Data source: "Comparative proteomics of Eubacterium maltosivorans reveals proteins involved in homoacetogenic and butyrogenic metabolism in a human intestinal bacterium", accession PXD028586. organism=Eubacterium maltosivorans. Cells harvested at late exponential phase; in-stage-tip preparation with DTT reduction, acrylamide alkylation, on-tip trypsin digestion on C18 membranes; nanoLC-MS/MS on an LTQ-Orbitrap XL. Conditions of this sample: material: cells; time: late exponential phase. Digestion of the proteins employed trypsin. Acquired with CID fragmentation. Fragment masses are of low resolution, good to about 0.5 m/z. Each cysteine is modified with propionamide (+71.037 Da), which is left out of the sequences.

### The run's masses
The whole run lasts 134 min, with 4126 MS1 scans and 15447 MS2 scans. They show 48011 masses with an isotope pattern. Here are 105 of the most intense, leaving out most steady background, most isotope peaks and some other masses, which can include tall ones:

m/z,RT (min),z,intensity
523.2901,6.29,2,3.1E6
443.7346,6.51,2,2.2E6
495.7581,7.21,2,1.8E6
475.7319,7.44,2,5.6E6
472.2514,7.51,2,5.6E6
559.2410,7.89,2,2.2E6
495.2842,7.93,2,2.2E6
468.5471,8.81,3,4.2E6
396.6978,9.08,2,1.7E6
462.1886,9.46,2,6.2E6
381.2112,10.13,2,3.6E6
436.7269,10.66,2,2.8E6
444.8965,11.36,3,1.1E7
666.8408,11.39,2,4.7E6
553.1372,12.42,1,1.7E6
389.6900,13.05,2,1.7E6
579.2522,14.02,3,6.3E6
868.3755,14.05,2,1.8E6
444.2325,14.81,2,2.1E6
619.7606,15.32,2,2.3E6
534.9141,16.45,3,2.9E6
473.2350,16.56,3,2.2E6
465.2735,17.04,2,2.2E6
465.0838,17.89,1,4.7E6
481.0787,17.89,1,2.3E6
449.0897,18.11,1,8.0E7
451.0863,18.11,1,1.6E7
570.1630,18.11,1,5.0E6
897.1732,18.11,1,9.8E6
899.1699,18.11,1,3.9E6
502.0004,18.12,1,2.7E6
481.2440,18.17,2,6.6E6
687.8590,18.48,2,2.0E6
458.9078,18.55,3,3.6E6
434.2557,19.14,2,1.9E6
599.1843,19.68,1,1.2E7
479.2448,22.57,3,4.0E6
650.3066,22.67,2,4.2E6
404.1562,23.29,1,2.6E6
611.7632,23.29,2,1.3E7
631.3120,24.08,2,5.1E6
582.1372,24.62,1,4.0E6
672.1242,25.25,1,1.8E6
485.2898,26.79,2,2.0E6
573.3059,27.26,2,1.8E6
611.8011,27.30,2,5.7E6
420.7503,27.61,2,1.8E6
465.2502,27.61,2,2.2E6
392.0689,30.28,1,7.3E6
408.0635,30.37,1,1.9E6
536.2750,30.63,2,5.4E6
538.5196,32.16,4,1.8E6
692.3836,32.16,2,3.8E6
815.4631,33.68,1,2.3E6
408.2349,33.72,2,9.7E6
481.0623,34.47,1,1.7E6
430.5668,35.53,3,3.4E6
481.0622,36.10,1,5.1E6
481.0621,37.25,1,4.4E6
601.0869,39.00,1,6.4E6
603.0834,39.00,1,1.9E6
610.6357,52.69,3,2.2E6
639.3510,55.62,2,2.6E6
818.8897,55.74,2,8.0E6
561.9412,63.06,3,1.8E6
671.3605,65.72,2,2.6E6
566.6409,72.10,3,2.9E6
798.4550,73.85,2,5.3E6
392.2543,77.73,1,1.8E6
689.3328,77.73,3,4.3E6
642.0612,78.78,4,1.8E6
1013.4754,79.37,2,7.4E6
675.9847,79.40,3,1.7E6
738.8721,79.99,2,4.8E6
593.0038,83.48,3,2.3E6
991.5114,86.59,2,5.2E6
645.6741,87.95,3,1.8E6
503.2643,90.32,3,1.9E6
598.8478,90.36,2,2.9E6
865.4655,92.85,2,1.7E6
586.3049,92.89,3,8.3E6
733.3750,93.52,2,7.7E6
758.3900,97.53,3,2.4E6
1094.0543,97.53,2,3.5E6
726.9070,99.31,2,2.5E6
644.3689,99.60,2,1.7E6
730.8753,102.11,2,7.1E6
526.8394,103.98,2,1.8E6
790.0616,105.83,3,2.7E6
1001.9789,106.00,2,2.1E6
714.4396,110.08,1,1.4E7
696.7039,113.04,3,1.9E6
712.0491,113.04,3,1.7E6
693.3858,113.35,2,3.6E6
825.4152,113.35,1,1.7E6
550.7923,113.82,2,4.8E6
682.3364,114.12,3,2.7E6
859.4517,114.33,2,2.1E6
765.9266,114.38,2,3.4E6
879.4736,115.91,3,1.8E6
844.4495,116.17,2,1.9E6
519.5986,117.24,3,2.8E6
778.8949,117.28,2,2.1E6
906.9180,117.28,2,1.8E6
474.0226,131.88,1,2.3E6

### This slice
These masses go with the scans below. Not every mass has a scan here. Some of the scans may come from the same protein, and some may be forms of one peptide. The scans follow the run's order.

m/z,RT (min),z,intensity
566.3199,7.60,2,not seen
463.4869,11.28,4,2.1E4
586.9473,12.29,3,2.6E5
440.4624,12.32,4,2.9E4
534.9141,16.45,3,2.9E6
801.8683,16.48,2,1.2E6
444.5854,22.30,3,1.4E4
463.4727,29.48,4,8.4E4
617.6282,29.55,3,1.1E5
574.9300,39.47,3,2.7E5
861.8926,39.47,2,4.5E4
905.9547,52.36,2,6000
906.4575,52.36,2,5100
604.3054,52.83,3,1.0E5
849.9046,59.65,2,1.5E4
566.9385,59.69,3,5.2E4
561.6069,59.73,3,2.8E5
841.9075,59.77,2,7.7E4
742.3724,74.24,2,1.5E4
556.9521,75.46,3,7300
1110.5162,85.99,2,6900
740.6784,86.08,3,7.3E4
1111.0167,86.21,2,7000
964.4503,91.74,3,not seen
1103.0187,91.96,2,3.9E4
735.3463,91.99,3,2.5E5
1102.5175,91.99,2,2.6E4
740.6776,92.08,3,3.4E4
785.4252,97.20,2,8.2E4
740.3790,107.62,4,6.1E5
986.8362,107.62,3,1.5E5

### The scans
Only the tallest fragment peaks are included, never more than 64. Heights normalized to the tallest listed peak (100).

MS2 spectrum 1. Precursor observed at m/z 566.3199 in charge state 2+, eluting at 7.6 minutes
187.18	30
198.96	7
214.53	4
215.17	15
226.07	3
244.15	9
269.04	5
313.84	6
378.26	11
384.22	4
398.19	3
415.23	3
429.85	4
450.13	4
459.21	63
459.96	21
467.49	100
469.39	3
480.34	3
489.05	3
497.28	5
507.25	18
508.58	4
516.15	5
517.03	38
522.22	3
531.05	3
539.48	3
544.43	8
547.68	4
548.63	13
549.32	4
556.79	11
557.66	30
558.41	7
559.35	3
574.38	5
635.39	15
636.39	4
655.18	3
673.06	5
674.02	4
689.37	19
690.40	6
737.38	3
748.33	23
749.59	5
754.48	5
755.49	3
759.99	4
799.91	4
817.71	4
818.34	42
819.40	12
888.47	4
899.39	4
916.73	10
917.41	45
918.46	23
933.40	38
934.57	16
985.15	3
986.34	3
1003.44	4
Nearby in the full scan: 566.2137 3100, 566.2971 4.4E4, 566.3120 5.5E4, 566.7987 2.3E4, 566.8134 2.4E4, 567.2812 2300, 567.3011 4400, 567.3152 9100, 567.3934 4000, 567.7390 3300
Suggested sequence: VVGQIKEGCK - 90%
Source protein: Triosephosphate isomerase (tpiA, A0A4P9CB37)
Ions assigned: 378.26 [y3]; 384.22 [b4]; 467.49 [y8++]; 480.34 [b5-NH3]; 497.28 [b5]; 507.25 [y4]; 517.03 [y9++]; 635.39 [y5]; 636.39 [y5 isotope]; 737.38 [b7-NH3]; 748.33 [y6]; 754.48 [b7]; 755.49 [b7 isotope]; 933.40 [y8]; 934.57 [y8 isotope]

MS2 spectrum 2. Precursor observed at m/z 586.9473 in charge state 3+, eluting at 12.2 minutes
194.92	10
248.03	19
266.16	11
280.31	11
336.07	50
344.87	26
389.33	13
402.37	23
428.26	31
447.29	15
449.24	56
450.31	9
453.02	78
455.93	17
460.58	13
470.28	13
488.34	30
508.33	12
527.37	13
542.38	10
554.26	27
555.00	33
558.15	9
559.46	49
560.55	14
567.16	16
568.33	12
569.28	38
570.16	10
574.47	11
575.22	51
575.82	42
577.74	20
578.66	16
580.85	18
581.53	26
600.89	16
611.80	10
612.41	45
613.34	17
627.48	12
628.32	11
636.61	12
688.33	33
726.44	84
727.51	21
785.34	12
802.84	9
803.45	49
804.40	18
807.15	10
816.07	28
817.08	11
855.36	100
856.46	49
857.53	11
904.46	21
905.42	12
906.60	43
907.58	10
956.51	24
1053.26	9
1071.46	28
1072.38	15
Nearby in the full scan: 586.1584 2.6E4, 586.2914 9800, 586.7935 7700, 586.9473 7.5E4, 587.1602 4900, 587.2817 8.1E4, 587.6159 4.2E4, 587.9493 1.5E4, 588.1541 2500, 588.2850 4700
Suggested sequence: REYYNETDEAVNKK - 99%
Source protein: Triosephosphate isomerase (tpiA, A0A4P9CB37)
Ions assigned: 280.31 [y5++]; 344.87 [y6++]; 389.33 [y3]; 402.37 [y7++]; 428.26 [b6++]; 449.24 [b3]; 450.31 [b3 isotope]; 453.02 [y8++]; 488.34 [y4]; 527.37 [b8-H2O++]; 542.38 [y5-NH3]; 559.46 [y5]; 560.55 [y5 isotope]; 574.47 [y10++]; 600.89 [b9++]; 612.41 [b4]; 613.34 [b4 isotope]; 627.48 [b10-H2O++]; 636.61 [b10++]; 688.33 [y6]; 726.44 [b5]; 727.51 [b5 isotope]; 803.45 [y7]; 804.40 [y7 isotope]; 807.15 [b13++]; 855.36 [b6]; 856.46 [b6 isotope]; 904.46 [y8]; 905.42 [y8 isotope]; 956.51 [b7]; 1071.46 [b8]; 1072.38 [b8 isotope]

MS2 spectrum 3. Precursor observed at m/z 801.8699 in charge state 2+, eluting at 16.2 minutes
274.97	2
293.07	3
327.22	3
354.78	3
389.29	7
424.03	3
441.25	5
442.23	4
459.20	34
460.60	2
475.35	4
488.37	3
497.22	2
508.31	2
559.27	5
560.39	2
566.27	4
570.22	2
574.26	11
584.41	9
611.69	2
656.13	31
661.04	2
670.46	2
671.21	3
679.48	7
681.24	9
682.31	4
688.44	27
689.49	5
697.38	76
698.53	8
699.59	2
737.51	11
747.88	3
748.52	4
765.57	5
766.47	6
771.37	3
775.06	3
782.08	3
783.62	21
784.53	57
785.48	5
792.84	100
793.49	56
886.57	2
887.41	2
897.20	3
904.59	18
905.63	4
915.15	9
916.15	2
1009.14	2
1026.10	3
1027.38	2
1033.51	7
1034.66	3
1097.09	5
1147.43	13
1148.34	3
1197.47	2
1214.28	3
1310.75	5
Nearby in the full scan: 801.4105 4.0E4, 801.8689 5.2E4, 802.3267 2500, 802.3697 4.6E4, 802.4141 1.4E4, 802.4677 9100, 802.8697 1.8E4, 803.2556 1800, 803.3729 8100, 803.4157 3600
Relative to scan 2, this peptide measures about 156.09 Da lighter. Shared peaks include that scan's y3, y4, y5, y6, y8 and y10++. Shifted by that mass: that scan's b3 to 293.07 (b2 here), b5 to 570.22 (b4 here), b8 to 915.15 (b7 here).
Suggested sequence: EYYNETDEAVNKK - 99%
Source protein: Triosephosphate isomerase (tpiA, A0A4P9CB37)
Ions assigned: 293.07 [b2]; 389.29 [y3]; 488.37 [y4]; 559.27 [y5]; 560.39 [y5 isotope]; 570.22 [b4]; 574.26 [y10++]; 656.13 [y11++]; 670.46 [y6-H2O]; 681.24 [b5-H2O]; 688.44 [y6]; 689.49 [y6 isotope]; 737.51 [y12++]; 792.84 [precursor-H2O++]; 886.57 [y8-H2O]; 897.20 [b7-H2O]; 904.59 [y8]; 905.63 [y8 isotope]; 915.15 [b7]; 916.15 [b7 isotope]; 1027.38 [b8-NH3]; 1033.51 [y9]; 1034.66 [y9 isotope]; 1147.43 [y10]; 1148.34 [y10 isotope]; 1197.47 [b10-NH3]

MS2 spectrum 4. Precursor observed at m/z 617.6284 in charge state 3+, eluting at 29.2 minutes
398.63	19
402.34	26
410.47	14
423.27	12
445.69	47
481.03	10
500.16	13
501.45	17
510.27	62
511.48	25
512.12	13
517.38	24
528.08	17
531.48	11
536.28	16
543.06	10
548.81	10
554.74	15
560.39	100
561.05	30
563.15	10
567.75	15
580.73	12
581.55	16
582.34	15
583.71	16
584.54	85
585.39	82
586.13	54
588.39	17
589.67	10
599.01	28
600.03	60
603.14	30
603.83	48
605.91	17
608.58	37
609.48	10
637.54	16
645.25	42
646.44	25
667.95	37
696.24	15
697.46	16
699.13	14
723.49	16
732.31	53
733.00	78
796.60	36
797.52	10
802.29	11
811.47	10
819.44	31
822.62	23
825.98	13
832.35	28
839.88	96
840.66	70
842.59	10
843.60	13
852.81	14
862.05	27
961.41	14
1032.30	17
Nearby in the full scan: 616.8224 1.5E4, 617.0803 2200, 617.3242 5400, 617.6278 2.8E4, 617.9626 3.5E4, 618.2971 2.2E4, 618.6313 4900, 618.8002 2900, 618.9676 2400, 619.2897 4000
Suggested sequence: TASKEEADEACGWVRK - 99%
Source protein: Triosephosphate isomerase (tpiA, A0A4P9CB37)
Ions assigned: 402.34 [y3]; 445.69 [y11+++ or y7++]; 510.27 [y8++]; 560.39 [y14+++]; 567.75 [y9++]; 588.39 [y4]; 645.25 [y5]; 667.95 [y11++]; 732.31 [y12++]; 796.60 [y13++]; 819.44 [y6]; 832.35 [b8]; 839.88 [y14++]; 852.81 [b15++]; 961.41 [b9]

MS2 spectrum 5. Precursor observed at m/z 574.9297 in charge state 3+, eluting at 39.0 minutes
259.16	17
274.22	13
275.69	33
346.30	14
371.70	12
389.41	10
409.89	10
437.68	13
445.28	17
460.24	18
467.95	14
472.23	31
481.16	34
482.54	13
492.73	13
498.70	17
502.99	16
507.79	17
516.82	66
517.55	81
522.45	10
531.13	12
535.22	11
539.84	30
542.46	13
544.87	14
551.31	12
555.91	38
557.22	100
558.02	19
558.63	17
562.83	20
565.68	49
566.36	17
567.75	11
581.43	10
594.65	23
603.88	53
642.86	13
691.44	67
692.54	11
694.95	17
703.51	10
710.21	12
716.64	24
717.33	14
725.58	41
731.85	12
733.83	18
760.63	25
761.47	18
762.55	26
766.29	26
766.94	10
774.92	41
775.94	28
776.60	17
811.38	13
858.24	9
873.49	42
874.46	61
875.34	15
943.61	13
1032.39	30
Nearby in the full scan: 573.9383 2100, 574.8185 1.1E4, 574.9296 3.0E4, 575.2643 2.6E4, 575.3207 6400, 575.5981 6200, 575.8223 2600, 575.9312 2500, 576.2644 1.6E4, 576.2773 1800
Compared with scan 4, the neutral mass is about 128.10 Da lighter. Moved by the same mass: scan 4's y3 to 274.22 (y2 here), y4 to 460.24 (y3 here), y6 to 691.44 (y5 here).
Suggested sequence: TASKEEADEACGWVR - 99%
Source protein: Triosephosphate isomerase (tpiA, A0A4P9CB37)
Ions assigned: 259.16 [b5++ or y4++]; 274.22 [y2]; 460.24 [y3]; 481.16 [b9++]; 516.82 [b10++]; 517.55 [y4 or b5]; 603.88 [y10++ or b11++]; 691.44 [y5]; 692.54 [y5 isotope]; 717.33 [b7]; 725.58 [b13++]; 762.55 [y6]; 774.92 [b14++]; 811.38 [y14++]; 1032.39 [b10]

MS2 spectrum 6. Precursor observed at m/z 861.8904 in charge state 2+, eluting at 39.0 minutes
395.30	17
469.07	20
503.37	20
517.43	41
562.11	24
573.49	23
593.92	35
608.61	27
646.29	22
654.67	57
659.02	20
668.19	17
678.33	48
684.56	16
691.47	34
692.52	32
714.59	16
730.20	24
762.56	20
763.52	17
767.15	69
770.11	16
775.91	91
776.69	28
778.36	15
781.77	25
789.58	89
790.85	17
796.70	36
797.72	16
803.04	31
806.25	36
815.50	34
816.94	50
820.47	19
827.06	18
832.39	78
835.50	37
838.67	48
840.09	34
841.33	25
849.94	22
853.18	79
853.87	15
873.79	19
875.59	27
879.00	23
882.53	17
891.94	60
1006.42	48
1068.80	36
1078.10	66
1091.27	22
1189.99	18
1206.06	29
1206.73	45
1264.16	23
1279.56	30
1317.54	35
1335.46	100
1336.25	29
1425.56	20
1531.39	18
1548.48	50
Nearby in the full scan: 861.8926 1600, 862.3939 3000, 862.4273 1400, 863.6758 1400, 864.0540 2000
Relative to scan 4, this peptide measures about 128.10 Da lighter. The peaks in common include scan 4's b8. Shifted by that mass, divided by the ion's charge: scan 4's y6 to 691.47 (y5 here), y14++ to 775.91 (y13++ here).
Suggested sequence: TASKEEADEACGWVR - 99%
Source protein: Triosephosphate isomerase (tpiA, A0A4P9CB37)
Ions assigned: 517.43 [y4 or b5]; 646.29 [b6]; 691.47 [y5]; 762.56 [y6]; 775.91 [y13++]; 832.39 [b8]; 853.18 [precursor-H2O++]; 1006.42 [y8]; 1206.73 [y10]; 1335.46 [y11]

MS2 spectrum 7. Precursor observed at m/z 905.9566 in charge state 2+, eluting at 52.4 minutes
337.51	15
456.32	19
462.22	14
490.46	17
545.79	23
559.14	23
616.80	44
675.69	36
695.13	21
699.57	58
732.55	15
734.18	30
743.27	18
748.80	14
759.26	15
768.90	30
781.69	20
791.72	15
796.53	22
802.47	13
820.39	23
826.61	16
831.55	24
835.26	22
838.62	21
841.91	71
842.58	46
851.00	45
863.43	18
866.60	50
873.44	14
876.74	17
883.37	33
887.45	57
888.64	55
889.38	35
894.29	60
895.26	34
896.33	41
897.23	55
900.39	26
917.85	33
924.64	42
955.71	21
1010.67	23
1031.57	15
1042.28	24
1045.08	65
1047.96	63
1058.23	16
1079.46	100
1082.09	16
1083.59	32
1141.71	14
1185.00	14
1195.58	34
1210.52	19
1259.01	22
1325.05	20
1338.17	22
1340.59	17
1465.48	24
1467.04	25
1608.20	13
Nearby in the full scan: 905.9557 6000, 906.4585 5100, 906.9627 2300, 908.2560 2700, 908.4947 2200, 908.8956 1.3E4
Suggested sequence: KTIEEMYGKDAAEAVR - 98%
Source protein: Triosephosphate isomerase (tpiA, A0A4P9CB37)
Ions assigned: 456.32 [y4-H2O]; 732.55 [b6]; 841.91 [y15++]; 897.23 [precursor-H2O++]; 1079.46 [y10]; 1195.58 [b10]; 1210.52 [y11]

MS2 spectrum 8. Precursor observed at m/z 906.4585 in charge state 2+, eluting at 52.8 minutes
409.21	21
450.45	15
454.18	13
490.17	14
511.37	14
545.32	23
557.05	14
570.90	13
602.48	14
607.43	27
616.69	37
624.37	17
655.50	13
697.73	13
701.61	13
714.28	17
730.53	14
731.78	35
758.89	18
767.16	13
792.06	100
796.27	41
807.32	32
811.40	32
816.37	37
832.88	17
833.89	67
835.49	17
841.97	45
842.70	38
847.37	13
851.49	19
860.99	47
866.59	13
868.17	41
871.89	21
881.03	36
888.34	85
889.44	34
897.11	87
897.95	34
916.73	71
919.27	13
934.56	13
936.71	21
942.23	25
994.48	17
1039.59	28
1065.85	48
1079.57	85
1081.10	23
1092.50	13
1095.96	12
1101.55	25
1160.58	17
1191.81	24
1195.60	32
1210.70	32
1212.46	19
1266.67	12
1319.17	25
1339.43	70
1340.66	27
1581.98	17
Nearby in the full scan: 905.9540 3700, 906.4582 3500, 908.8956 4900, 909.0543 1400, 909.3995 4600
Suggested sequence: KTIEEMYGKDAAEAVR at M+1 - 99%
Source protein: Triosephosphate isomerase (tpiA, A0A4P9CB37)
Ions assigned: 454.18 [b4-H2O]; 545.32 [y5]; 616.69 [y6]; 714.28 [b6-H2O or y7-NH3]; 841.97 [y15++]; 897.11 [precursor-H2O++]; 916.73 [y9]; 934.56 [b8-H2O]; 1079.57 [y10]; 1195.60 [b10]; 1210.70 [y11]; 1266.67 [b11]; 1339.43 [y12]; 1581.98 [y14]

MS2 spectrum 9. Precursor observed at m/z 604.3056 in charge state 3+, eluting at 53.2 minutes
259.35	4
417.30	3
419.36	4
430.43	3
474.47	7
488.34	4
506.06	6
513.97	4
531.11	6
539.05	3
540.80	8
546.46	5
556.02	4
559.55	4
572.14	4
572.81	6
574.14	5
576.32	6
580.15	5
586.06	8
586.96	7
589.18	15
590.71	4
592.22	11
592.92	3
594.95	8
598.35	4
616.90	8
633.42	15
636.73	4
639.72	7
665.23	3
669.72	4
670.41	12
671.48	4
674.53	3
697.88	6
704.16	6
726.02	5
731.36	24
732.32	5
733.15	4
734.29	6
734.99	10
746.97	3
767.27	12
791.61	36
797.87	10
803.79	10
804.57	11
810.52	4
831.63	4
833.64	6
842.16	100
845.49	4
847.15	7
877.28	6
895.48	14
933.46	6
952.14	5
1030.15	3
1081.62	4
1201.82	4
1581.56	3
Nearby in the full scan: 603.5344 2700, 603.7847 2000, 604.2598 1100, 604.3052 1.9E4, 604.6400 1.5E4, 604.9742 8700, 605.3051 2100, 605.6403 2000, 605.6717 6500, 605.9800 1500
Suggested sequence: KTIEEMYGKDAAEAVR - 99%
Source protein: Triosephosphate isomerase (tpiA, A0A4P9CB37)
Ions assigned: 430.43 [y8++]; 474.47 [y4]; 589.18 [b10-H2O++]; 670.41 [y12++]; 731.36 [y7]; 734.99 [y13++]; 791.61 [y14++]; 842.16 [y15++]; 895.48 [b7]

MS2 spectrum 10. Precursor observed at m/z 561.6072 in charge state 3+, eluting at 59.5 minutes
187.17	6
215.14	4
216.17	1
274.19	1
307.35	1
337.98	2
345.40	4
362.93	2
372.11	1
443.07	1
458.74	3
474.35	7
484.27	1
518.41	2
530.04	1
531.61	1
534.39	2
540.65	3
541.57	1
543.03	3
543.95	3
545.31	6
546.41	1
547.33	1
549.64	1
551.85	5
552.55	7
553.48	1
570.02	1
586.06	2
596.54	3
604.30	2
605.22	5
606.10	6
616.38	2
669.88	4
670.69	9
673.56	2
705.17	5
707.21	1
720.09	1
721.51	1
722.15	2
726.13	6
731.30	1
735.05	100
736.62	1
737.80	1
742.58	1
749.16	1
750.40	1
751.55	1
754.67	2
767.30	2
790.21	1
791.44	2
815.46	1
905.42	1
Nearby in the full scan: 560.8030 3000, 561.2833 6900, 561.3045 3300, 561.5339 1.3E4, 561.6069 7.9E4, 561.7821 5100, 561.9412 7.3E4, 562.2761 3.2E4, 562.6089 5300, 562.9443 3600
Compared with scan 9, this peptide measures about 128.10 Da lighter. Recurring here: scan 9's y4, y12++ and y13++.
Suggested sequence: TIEEMYGKDAAEAVR - 99%
Source protein: Triosephosphate isomerase (tpiA, A0A4P9CB37)
Ions assigned: 187.17 [a2]; 215.14 [b2]; 458.74 [y9++]; 474.35 [y4]; 534.39 [b9++]; 545.31 [y5]; 546.41 [y5 isotope]; 605.22 [b11++]; 606.10 [y11++]; 669.88 [b12++]; 670.69 [y12++]; 735.05 [y13++]

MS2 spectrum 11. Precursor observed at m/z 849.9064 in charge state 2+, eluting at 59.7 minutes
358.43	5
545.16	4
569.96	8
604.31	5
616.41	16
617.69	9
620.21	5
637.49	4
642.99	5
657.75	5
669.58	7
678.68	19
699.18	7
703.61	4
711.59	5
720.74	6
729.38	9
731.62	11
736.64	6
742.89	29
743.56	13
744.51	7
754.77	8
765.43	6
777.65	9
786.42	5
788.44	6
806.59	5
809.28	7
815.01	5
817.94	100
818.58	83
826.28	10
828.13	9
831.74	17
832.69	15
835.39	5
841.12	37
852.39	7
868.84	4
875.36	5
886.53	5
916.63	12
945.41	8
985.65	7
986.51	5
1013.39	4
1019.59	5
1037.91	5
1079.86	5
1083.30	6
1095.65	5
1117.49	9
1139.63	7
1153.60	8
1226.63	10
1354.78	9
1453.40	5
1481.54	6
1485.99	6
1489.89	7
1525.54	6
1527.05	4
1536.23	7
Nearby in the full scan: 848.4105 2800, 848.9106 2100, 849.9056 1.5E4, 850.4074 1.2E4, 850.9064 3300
Suggested sequence: TIEEM[Oxidation]YGKDAAEAVR - 99%
Source protein: Triosephosphate isomerase (tpiA, A0A4P9CB37)
Ions assigned: 616.41 [y6]; 620.21 [b5]; 678.68 [y12++]; 731.62 [y7]; 742.89 [y13++]; 765.43 [b6-H2O]; 841.12 [precursor-H2O++]; 916.63 [y9]; 1079.86 [y10]; 1226.63 [y11]; 1354.78 [b12]

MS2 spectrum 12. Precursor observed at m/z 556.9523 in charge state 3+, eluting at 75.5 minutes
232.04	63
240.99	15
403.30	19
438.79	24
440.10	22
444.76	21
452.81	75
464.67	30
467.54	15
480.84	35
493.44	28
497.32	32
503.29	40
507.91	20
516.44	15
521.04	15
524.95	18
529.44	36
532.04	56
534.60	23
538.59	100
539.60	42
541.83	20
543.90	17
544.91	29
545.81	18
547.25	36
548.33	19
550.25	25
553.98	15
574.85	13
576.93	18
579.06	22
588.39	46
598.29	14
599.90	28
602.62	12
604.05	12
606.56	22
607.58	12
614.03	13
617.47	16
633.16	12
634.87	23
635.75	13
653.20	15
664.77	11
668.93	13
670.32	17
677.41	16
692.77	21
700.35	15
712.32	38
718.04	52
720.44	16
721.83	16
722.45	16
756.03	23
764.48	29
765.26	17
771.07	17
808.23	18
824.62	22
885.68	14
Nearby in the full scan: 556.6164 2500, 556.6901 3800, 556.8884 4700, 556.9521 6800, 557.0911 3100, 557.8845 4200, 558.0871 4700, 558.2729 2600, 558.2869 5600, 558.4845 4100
Suggested sequence: CAHKFFVSALASGMK at M+1 - 99%
Source protein: DUF1490 domain-containing protein (CPZ25_006120, A0A4P9C696)
Ions assigned: 403.30 [b6++]; 452.81 [b7++]; 493.44 [y5]; 532.04 [b9++]; 588.39 [b10++]; 606.56 [y6]; 677.41 [y7]; 712.32 [y13++]; 764.48 [y8]

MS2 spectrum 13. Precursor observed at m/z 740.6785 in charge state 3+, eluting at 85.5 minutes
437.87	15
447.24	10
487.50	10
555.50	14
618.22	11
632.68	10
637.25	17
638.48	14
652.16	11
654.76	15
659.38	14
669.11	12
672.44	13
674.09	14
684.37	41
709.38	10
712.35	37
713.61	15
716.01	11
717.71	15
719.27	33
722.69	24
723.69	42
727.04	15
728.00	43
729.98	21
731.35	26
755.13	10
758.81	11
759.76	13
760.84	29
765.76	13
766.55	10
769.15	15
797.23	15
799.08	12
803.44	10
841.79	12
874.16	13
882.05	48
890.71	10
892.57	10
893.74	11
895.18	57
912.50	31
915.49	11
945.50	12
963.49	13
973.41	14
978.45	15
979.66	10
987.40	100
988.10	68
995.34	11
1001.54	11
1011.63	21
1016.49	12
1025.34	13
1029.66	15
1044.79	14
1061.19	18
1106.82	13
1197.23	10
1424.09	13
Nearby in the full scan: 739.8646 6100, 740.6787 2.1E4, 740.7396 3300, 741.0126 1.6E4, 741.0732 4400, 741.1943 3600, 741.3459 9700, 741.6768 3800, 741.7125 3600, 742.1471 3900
Suggested sequence: VM[Oxidation]YENIKEDAVDLCYEAK - 99%
Source protein: DUF1490 domain-containing protein (CPZ25_006120, A0A4P9C696)
Ions assigned: 654.76 [b11++ or y11-H2O++]; 684.37 [y5]; 712.35 [b12++]; 728.00 [y12++]; 769.15 [b13++]; 841.79 [y14++]; 912.50 [y7]; 987.40 [y16++]; 1011.63 [y8]; 1061.19 [y17++]

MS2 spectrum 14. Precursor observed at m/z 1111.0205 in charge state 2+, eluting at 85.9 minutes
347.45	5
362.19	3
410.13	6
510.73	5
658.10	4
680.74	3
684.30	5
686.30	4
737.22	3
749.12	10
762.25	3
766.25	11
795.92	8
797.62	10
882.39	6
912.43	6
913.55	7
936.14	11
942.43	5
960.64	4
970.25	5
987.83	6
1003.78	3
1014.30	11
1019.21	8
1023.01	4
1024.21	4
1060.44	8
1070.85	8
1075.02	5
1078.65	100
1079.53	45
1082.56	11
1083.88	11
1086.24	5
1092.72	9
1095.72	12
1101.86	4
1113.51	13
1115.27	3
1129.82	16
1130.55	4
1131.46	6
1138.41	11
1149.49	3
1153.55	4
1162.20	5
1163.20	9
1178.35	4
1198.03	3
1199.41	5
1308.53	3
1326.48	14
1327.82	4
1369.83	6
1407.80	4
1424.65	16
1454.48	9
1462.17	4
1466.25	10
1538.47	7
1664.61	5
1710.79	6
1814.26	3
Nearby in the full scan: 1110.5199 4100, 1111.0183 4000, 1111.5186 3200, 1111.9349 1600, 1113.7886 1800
Suggested sequence: VM[Oxidation]YENIKEDAVDLCYEAK at M+1 - 99%
Source protein: DUF1490 domain-containing protein (CPZ25_006120, A0A4P9C696)
Ions assigned: 410.13 [b3]; 684.30 [y5]; 749.12 [b6-NH3]; 766.25 [b6]; 912.43 [y7]; 1082.56 [y9]; 1138.41 [b9]; 1326.48 [y11]; 1454.48 [y12]; 1664.61 [y14-NH3]; 1710.79 [b14]

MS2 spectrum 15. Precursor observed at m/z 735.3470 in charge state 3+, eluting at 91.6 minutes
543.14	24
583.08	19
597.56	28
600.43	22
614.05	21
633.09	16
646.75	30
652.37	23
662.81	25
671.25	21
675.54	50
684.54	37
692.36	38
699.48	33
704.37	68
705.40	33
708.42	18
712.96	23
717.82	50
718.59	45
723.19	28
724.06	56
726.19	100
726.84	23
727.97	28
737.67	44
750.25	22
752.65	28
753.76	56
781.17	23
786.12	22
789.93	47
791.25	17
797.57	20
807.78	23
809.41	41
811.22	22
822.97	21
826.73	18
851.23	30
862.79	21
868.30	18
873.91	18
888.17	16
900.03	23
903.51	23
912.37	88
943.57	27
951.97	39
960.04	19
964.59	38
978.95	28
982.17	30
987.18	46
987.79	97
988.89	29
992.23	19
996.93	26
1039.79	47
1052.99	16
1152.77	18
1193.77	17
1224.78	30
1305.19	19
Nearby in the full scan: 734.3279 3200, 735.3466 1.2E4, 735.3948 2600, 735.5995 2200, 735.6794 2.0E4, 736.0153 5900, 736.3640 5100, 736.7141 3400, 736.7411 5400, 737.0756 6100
Relative to scan 13, the neutral mass is about 15.99 Da lighter. Recurring here: scan 13's y5, y7, y12++ and y16++. Moved by the same mass, divided by the ion's charge: that scan's b12++ to 704.37, y17++ to 1052.99.
Suggested sequence: VMYENIKEDAVDLCYEAK - 90%
Source protein: DUF1490 domain-containing protein (CPZ25_006120, A0A4P9C696)
Ions assigned: 597.56 [b10++]; 646.75 [b11++]; 684.54 [y5]; 704.37 [b12++]; 727.97 [y12++]; 750.25 [b6]; 797.57 [y6]; 912.37 [y7]; 987.79 [y16++]; 1052.99 [y17++]

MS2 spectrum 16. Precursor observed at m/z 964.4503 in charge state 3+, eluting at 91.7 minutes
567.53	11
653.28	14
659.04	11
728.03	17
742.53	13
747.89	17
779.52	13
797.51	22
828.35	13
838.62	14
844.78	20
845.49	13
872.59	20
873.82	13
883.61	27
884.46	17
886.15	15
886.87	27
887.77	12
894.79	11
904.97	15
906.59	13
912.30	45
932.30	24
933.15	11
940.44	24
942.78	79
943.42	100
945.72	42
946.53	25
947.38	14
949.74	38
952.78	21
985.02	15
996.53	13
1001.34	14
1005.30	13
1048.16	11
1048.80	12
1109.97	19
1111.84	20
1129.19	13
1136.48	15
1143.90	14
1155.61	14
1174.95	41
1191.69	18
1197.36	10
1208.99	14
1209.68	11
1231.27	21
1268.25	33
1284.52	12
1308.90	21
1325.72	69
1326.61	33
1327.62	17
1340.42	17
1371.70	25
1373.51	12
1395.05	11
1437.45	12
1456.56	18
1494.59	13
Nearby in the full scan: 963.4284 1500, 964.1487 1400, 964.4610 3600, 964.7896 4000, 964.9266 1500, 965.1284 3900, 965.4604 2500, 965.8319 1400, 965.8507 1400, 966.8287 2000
Compared with scan 13, this peptide measures about 671.32 Da heavier. Shared peaks include that scan's y7 and y12++. Shifted by that mass, divided by the ion's charge: that scan's b12++ to 1048.16 (b18++ here).
Suggested sequence: LQDDAKVM[Oxidation]YEN[Deamidated]IKEDAVDLCYEAK - 90%
Source protein: DUF1490 domain-containing protein (CPZ25_006120, A0A4P9C696)
Ions assigned: 728.03 [y12++]; 797.51 [y6]; 906.59 [y15++]; 912.30 [y7]; 1048.16 [b18++]; 1174.95 [y19++]; 1191.69 [b20++ or b10-H2O]; 1197.36 [y10]; 1209.68 [b10]; 1268.25 [y21++]; 1325.72 [y22++]; 1373.51 [b23++]

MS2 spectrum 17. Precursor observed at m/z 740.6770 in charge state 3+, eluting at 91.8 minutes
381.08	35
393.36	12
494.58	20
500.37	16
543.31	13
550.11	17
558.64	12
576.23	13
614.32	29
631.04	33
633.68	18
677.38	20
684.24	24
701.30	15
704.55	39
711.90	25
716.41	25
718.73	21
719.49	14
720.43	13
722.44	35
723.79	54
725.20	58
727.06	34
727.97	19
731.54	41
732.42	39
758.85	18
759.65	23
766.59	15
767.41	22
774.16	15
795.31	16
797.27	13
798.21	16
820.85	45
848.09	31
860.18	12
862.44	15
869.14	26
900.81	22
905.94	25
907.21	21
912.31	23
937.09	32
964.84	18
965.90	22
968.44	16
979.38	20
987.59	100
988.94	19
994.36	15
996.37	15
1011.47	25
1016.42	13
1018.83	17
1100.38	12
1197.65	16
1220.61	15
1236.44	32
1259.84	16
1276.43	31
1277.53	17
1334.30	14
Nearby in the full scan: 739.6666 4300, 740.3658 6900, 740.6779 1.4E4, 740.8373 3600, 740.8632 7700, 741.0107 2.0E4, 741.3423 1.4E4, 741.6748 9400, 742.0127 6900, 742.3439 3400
Same precursor as scan 13, but 6 min later. The peaks in common include that scan's y5, y7, y8 and y16++.
Suggested sequence: VM[Oxidation]YENIKEDAVDLCYEAK - 99%
Source protein: DUF1490 domain-containing protein (CPZ25_006120, A0A4P9C696)
Ions assigned: 684.24 [y5]; 797.27 [y6]; 905.94 [y15++]; 912.31 [y7]; 937.09 [b15++]; 987.59 [y16++]; 994.36 [y8-NH3]; 1011.47 [y8]; 1197.65 [y10]

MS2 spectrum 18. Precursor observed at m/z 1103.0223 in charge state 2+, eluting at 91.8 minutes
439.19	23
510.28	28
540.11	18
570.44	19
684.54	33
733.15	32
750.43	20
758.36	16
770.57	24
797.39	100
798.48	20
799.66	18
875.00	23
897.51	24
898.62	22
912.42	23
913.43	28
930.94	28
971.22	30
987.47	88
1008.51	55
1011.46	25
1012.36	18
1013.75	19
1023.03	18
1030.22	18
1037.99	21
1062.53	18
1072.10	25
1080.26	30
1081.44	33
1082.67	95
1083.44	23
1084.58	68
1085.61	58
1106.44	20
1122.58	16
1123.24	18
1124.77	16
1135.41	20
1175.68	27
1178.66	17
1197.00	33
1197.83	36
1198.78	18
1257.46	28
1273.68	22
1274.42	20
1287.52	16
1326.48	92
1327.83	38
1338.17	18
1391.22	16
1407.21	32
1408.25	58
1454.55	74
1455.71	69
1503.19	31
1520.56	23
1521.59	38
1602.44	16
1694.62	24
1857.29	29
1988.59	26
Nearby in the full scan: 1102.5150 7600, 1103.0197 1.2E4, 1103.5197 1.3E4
Suggested sequence: VMYENIKEDAVDLCYEAK at M+1 - 98%
Source protein: DUF1490 domain-containing protein (CPZ25_006120, A0A4P9C696)
Ions assigned: 510.28 [y4]; 684.54 [y5]; 750.43 [b6]; 797.39 [y6]; 798.48 [y6 isotope]; 912.42 [y7]; 987.47 [y16++]; 1011.46 [y8]; 1012.36 [y8 isotope]; 1082.67 [y9]; 1122.58 [b9]; 1175.68 [b10-H2O]; 1197.83 [y10]; 1198.78 [y10 isotope]; 1326.48 [y11]; 1454.55 [y12]; 1455.71 [y12 isotope]; 1520.56 [b13]; 1694.62 [b14]

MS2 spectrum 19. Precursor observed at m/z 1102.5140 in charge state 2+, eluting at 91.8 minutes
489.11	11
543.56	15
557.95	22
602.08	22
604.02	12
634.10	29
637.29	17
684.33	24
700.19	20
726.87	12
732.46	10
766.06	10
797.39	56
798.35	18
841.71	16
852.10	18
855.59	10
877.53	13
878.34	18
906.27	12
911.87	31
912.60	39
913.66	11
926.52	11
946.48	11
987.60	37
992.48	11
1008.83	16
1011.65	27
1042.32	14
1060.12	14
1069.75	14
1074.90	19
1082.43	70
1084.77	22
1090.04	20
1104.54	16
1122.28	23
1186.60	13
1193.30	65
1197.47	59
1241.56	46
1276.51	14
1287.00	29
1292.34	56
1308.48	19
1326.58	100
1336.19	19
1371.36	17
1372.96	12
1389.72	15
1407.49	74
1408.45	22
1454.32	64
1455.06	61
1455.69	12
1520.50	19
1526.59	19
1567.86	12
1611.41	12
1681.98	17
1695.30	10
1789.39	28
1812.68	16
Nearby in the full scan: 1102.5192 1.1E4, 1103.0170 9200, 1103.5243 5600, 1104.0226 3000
Same neutral mass as scan 15, at another charge and at about the same time. Recurring here: that scan's y5, y6, y7 and y16++.
Suggested sequence: VMYENIKEDAVDLCYEAK - 99%
Source protein: DUF1490 domain-containing protein (CPZ25_006120, A0A4P9C696)
Ions assigned: 637.29 [b5]; 684.33 [y5]; 732.46 [b6-H2O]; 797.39 [y6]; 798.35 [y6 isotope]; 878.34 [b7]; 912.60 [y7]; 913.66 [y7 isotope]; 987.60 [y16++]; 1011.65 [y8]; 1082.43 [y9]; 1104.54 [b9-H2O]; 1122.28 [b9]; 1193.30 [b10]; 1197.47 [y10]; 1292.34 [b11]; 1308.48 [y11-H2O]; 1326.58 [y11]; 1407.49 [b12]; 1408.45 [b12 isotope]; 1454.32 [y12]; 1520.50 [b13]; 1567.86 [y13]; 1681.98 [y14]

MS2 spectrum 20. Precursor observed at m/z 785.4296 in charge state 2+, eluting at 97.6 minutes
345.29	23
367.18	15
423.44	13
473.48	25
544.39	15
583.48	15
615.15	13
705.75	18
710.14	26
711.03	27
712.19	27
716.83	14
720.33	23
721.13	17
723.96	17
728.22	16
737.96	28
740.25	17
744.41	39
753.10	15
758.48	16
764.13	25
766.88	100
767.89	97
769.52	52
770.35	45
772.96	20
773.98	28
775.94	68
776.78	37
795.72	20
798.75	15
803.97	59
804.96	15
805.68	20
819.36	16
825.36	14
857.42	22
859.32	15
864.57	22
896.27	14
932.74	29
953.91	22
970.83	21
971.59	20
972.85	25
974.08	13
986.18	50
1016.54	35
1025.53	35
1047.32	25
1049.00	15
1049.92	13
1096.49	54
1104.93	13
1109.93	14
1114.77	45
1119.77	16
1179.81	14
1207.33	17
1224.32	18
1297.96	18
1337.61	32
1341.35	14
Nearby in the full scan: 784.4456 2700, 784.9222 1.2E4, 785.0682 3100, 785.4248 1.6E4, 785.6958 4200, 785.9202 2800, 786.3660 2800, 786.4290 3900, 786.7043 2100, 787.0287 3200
Suggested sequence: NLNIQELEAAQLGR at M+1 - 90%
Source protein: Lipoprotein (CPZ25_017665, A0A4P9CBQ6)
Ions assigned: 345.29 [y3]; 473.48 [y4]; 544.39 [y5]; 583.48 [b5]; 615.15 [y6]; 744.41 [y7]; 775.94 [precursor-H2O++]; 825.36 [b7]; 857.42 [y8]; 986.18 [y9]; 1025.53 [b9]; 1096.49 [b10]; 1114.77 [y10]; 1337.61 [b12]

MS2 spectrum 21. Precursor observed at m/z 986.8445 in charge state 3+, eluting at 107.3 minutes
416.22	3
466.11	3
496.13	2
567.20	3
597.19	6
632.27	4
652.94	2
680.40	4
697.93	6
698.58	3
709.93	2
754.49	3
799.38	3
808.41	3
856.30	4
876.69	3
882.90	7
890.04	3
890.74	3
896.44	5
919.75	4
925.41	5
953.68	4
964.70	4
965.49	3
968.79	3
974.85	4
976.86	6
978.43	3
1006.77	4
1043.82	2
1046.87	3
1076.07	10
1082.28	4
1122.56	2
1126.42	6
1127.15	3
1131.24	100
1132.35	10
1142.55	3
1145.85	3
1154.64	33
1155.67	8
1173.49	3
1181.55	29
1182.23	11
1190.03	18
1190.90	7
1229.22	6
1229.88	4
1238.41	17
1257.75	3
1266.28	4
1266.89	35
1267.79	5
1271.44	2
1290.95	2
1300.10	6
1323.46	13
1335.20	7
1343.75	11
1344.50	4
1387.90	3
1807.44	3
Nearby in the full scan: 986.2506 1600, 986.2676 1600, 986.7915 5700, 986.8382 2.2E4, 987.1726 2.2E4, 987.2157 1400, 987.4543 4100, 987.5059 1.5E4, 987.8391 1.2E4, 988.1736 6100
Suggested sequence: ALELGLTPIVCCGETLEEREGGKAEAK - 90%
Source protein: Triosephosphate isomerase (tpiA, A0A4P9CB37)
Ions assigned: 466.11 [b5-H2O]; 597.19 [b6]; 1131.24 [y20++]; 1181.55 [b11 or y21++]; 1238.41 [y22++]; 1266.89 [y23++]; 1323.46 [y24++]

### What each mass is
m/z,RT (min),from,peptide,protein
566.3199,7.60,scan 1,VVGQIKEGCK,tpiA
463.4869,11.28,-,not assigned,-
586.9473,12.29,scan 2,REYYNETDEAVNKK,tpiA
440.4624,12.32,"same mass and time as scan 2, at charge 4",REYYNETDEAVNKK,tpiA
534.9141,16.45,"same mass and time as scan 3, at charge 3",EYYNETDEAVNKK,tpiA
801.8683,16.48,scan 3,EYYNETDEAVNKK,tpiA
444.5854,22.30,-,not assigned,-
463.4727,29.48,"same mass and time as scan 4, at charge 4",TASKEEADEACGWVRK,tpiA
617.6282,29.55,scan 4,TASKEEADEACGWVRK,tpiA
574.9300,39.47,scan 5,TASKEEADEACGWVR,tpiA
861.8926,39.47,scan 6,TASKEEADEACGWVR,tpiA
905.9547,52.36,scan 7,KTIEEMYGKDAAEAVR,tpiA
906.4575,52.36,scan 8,KTIEEMYGKDAAEAVR at M+1,tpiA
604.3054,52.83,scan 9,KTIEEMYGKDAAEAVR,tpiA
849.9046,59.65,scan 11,TIEEM[Oxidation]YGKDAAEAVR,tpiA
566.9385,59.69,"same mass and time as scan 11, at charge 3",TIEEM[Oxidation]YGKDAAEAVR,tpiA
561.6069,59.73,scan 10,TIEEMYGKDAAEAVR,tpiA
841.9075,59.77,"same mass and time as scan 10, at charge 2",TIEEMYGKDAAEAVR,tpiA
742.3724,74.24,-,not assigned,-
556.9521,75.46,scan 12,CAHKFFVSALASGMK at M+1,DUF1490 domain-containing protein (A0A4P9C696)
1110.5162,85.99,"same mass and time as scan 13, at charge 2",VM[Oxidation]YENIKEDAVDLCYEAK,DUF1490 domain-containing protein (A0A4P9C696)
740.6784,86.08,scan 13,VM[Oxidation]YENIKEDAVDLCYEAK,DUF1490 domain-containing protein (A0A4P9C696)
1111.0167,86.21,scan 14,VM[Oxidation]YENIKEDAVDLCYEAK at M+1,DUF1490 domain-containing protein (A0A4P9C696)
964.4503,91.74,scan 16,LQDDAKVM[Oxidation]YEN[Deamidated]IKEDAVDLCYEAK,DUF1490 domain-containing protein (A0A4P9C696)
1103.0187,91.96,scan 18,VMYENIKEDAVDLCYEAK at M+1,DUF1490 domain-containing protein (A0A4P9C696)
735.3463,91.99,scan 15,VMYENIKEDAVDLCYEAK,DUF1490 domain-containing protein (A0A4P9C696)
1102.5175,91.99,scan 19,VMYENIKEDAVDLCYEAK,DUF1490 domain-containing protein (A0A4P9C696)
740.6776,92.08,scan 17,VM[Oxidation]YENIKEDAVDLCYEAK,DUF1490 domain-containing protein (A0A4P9C696)
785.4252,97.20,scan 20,NLNIQELEAAQLGR at M+1,Lipoprotein (A0A4P9CBQ6)
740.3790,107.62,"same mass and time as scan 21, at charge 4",ALELGLTPIVCCGETLEEREGGKAEAK,tpiA
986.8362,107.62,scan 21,ALELGLTPIVCCGETLEEREGGKAEAK,tpiA

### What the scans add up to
- Scans 1, 2, 3, 4, 5, 6, 7, 8, 9, 10, 11 and 21: 8 peptides of Triosephosphate isomerase (tpiA, A0A4P9CB37). These scans cover residues 99-112, 116-152 and 175-205 of its 246 residues.
- Scans 12, 13, 14, 15, 16, 17, 18 and 19: 3 peptides of DUF1490 domain-containing protein (CPZ25_006120, A0A4P9C696). These scans cover residues 31-69 of its 80 residues.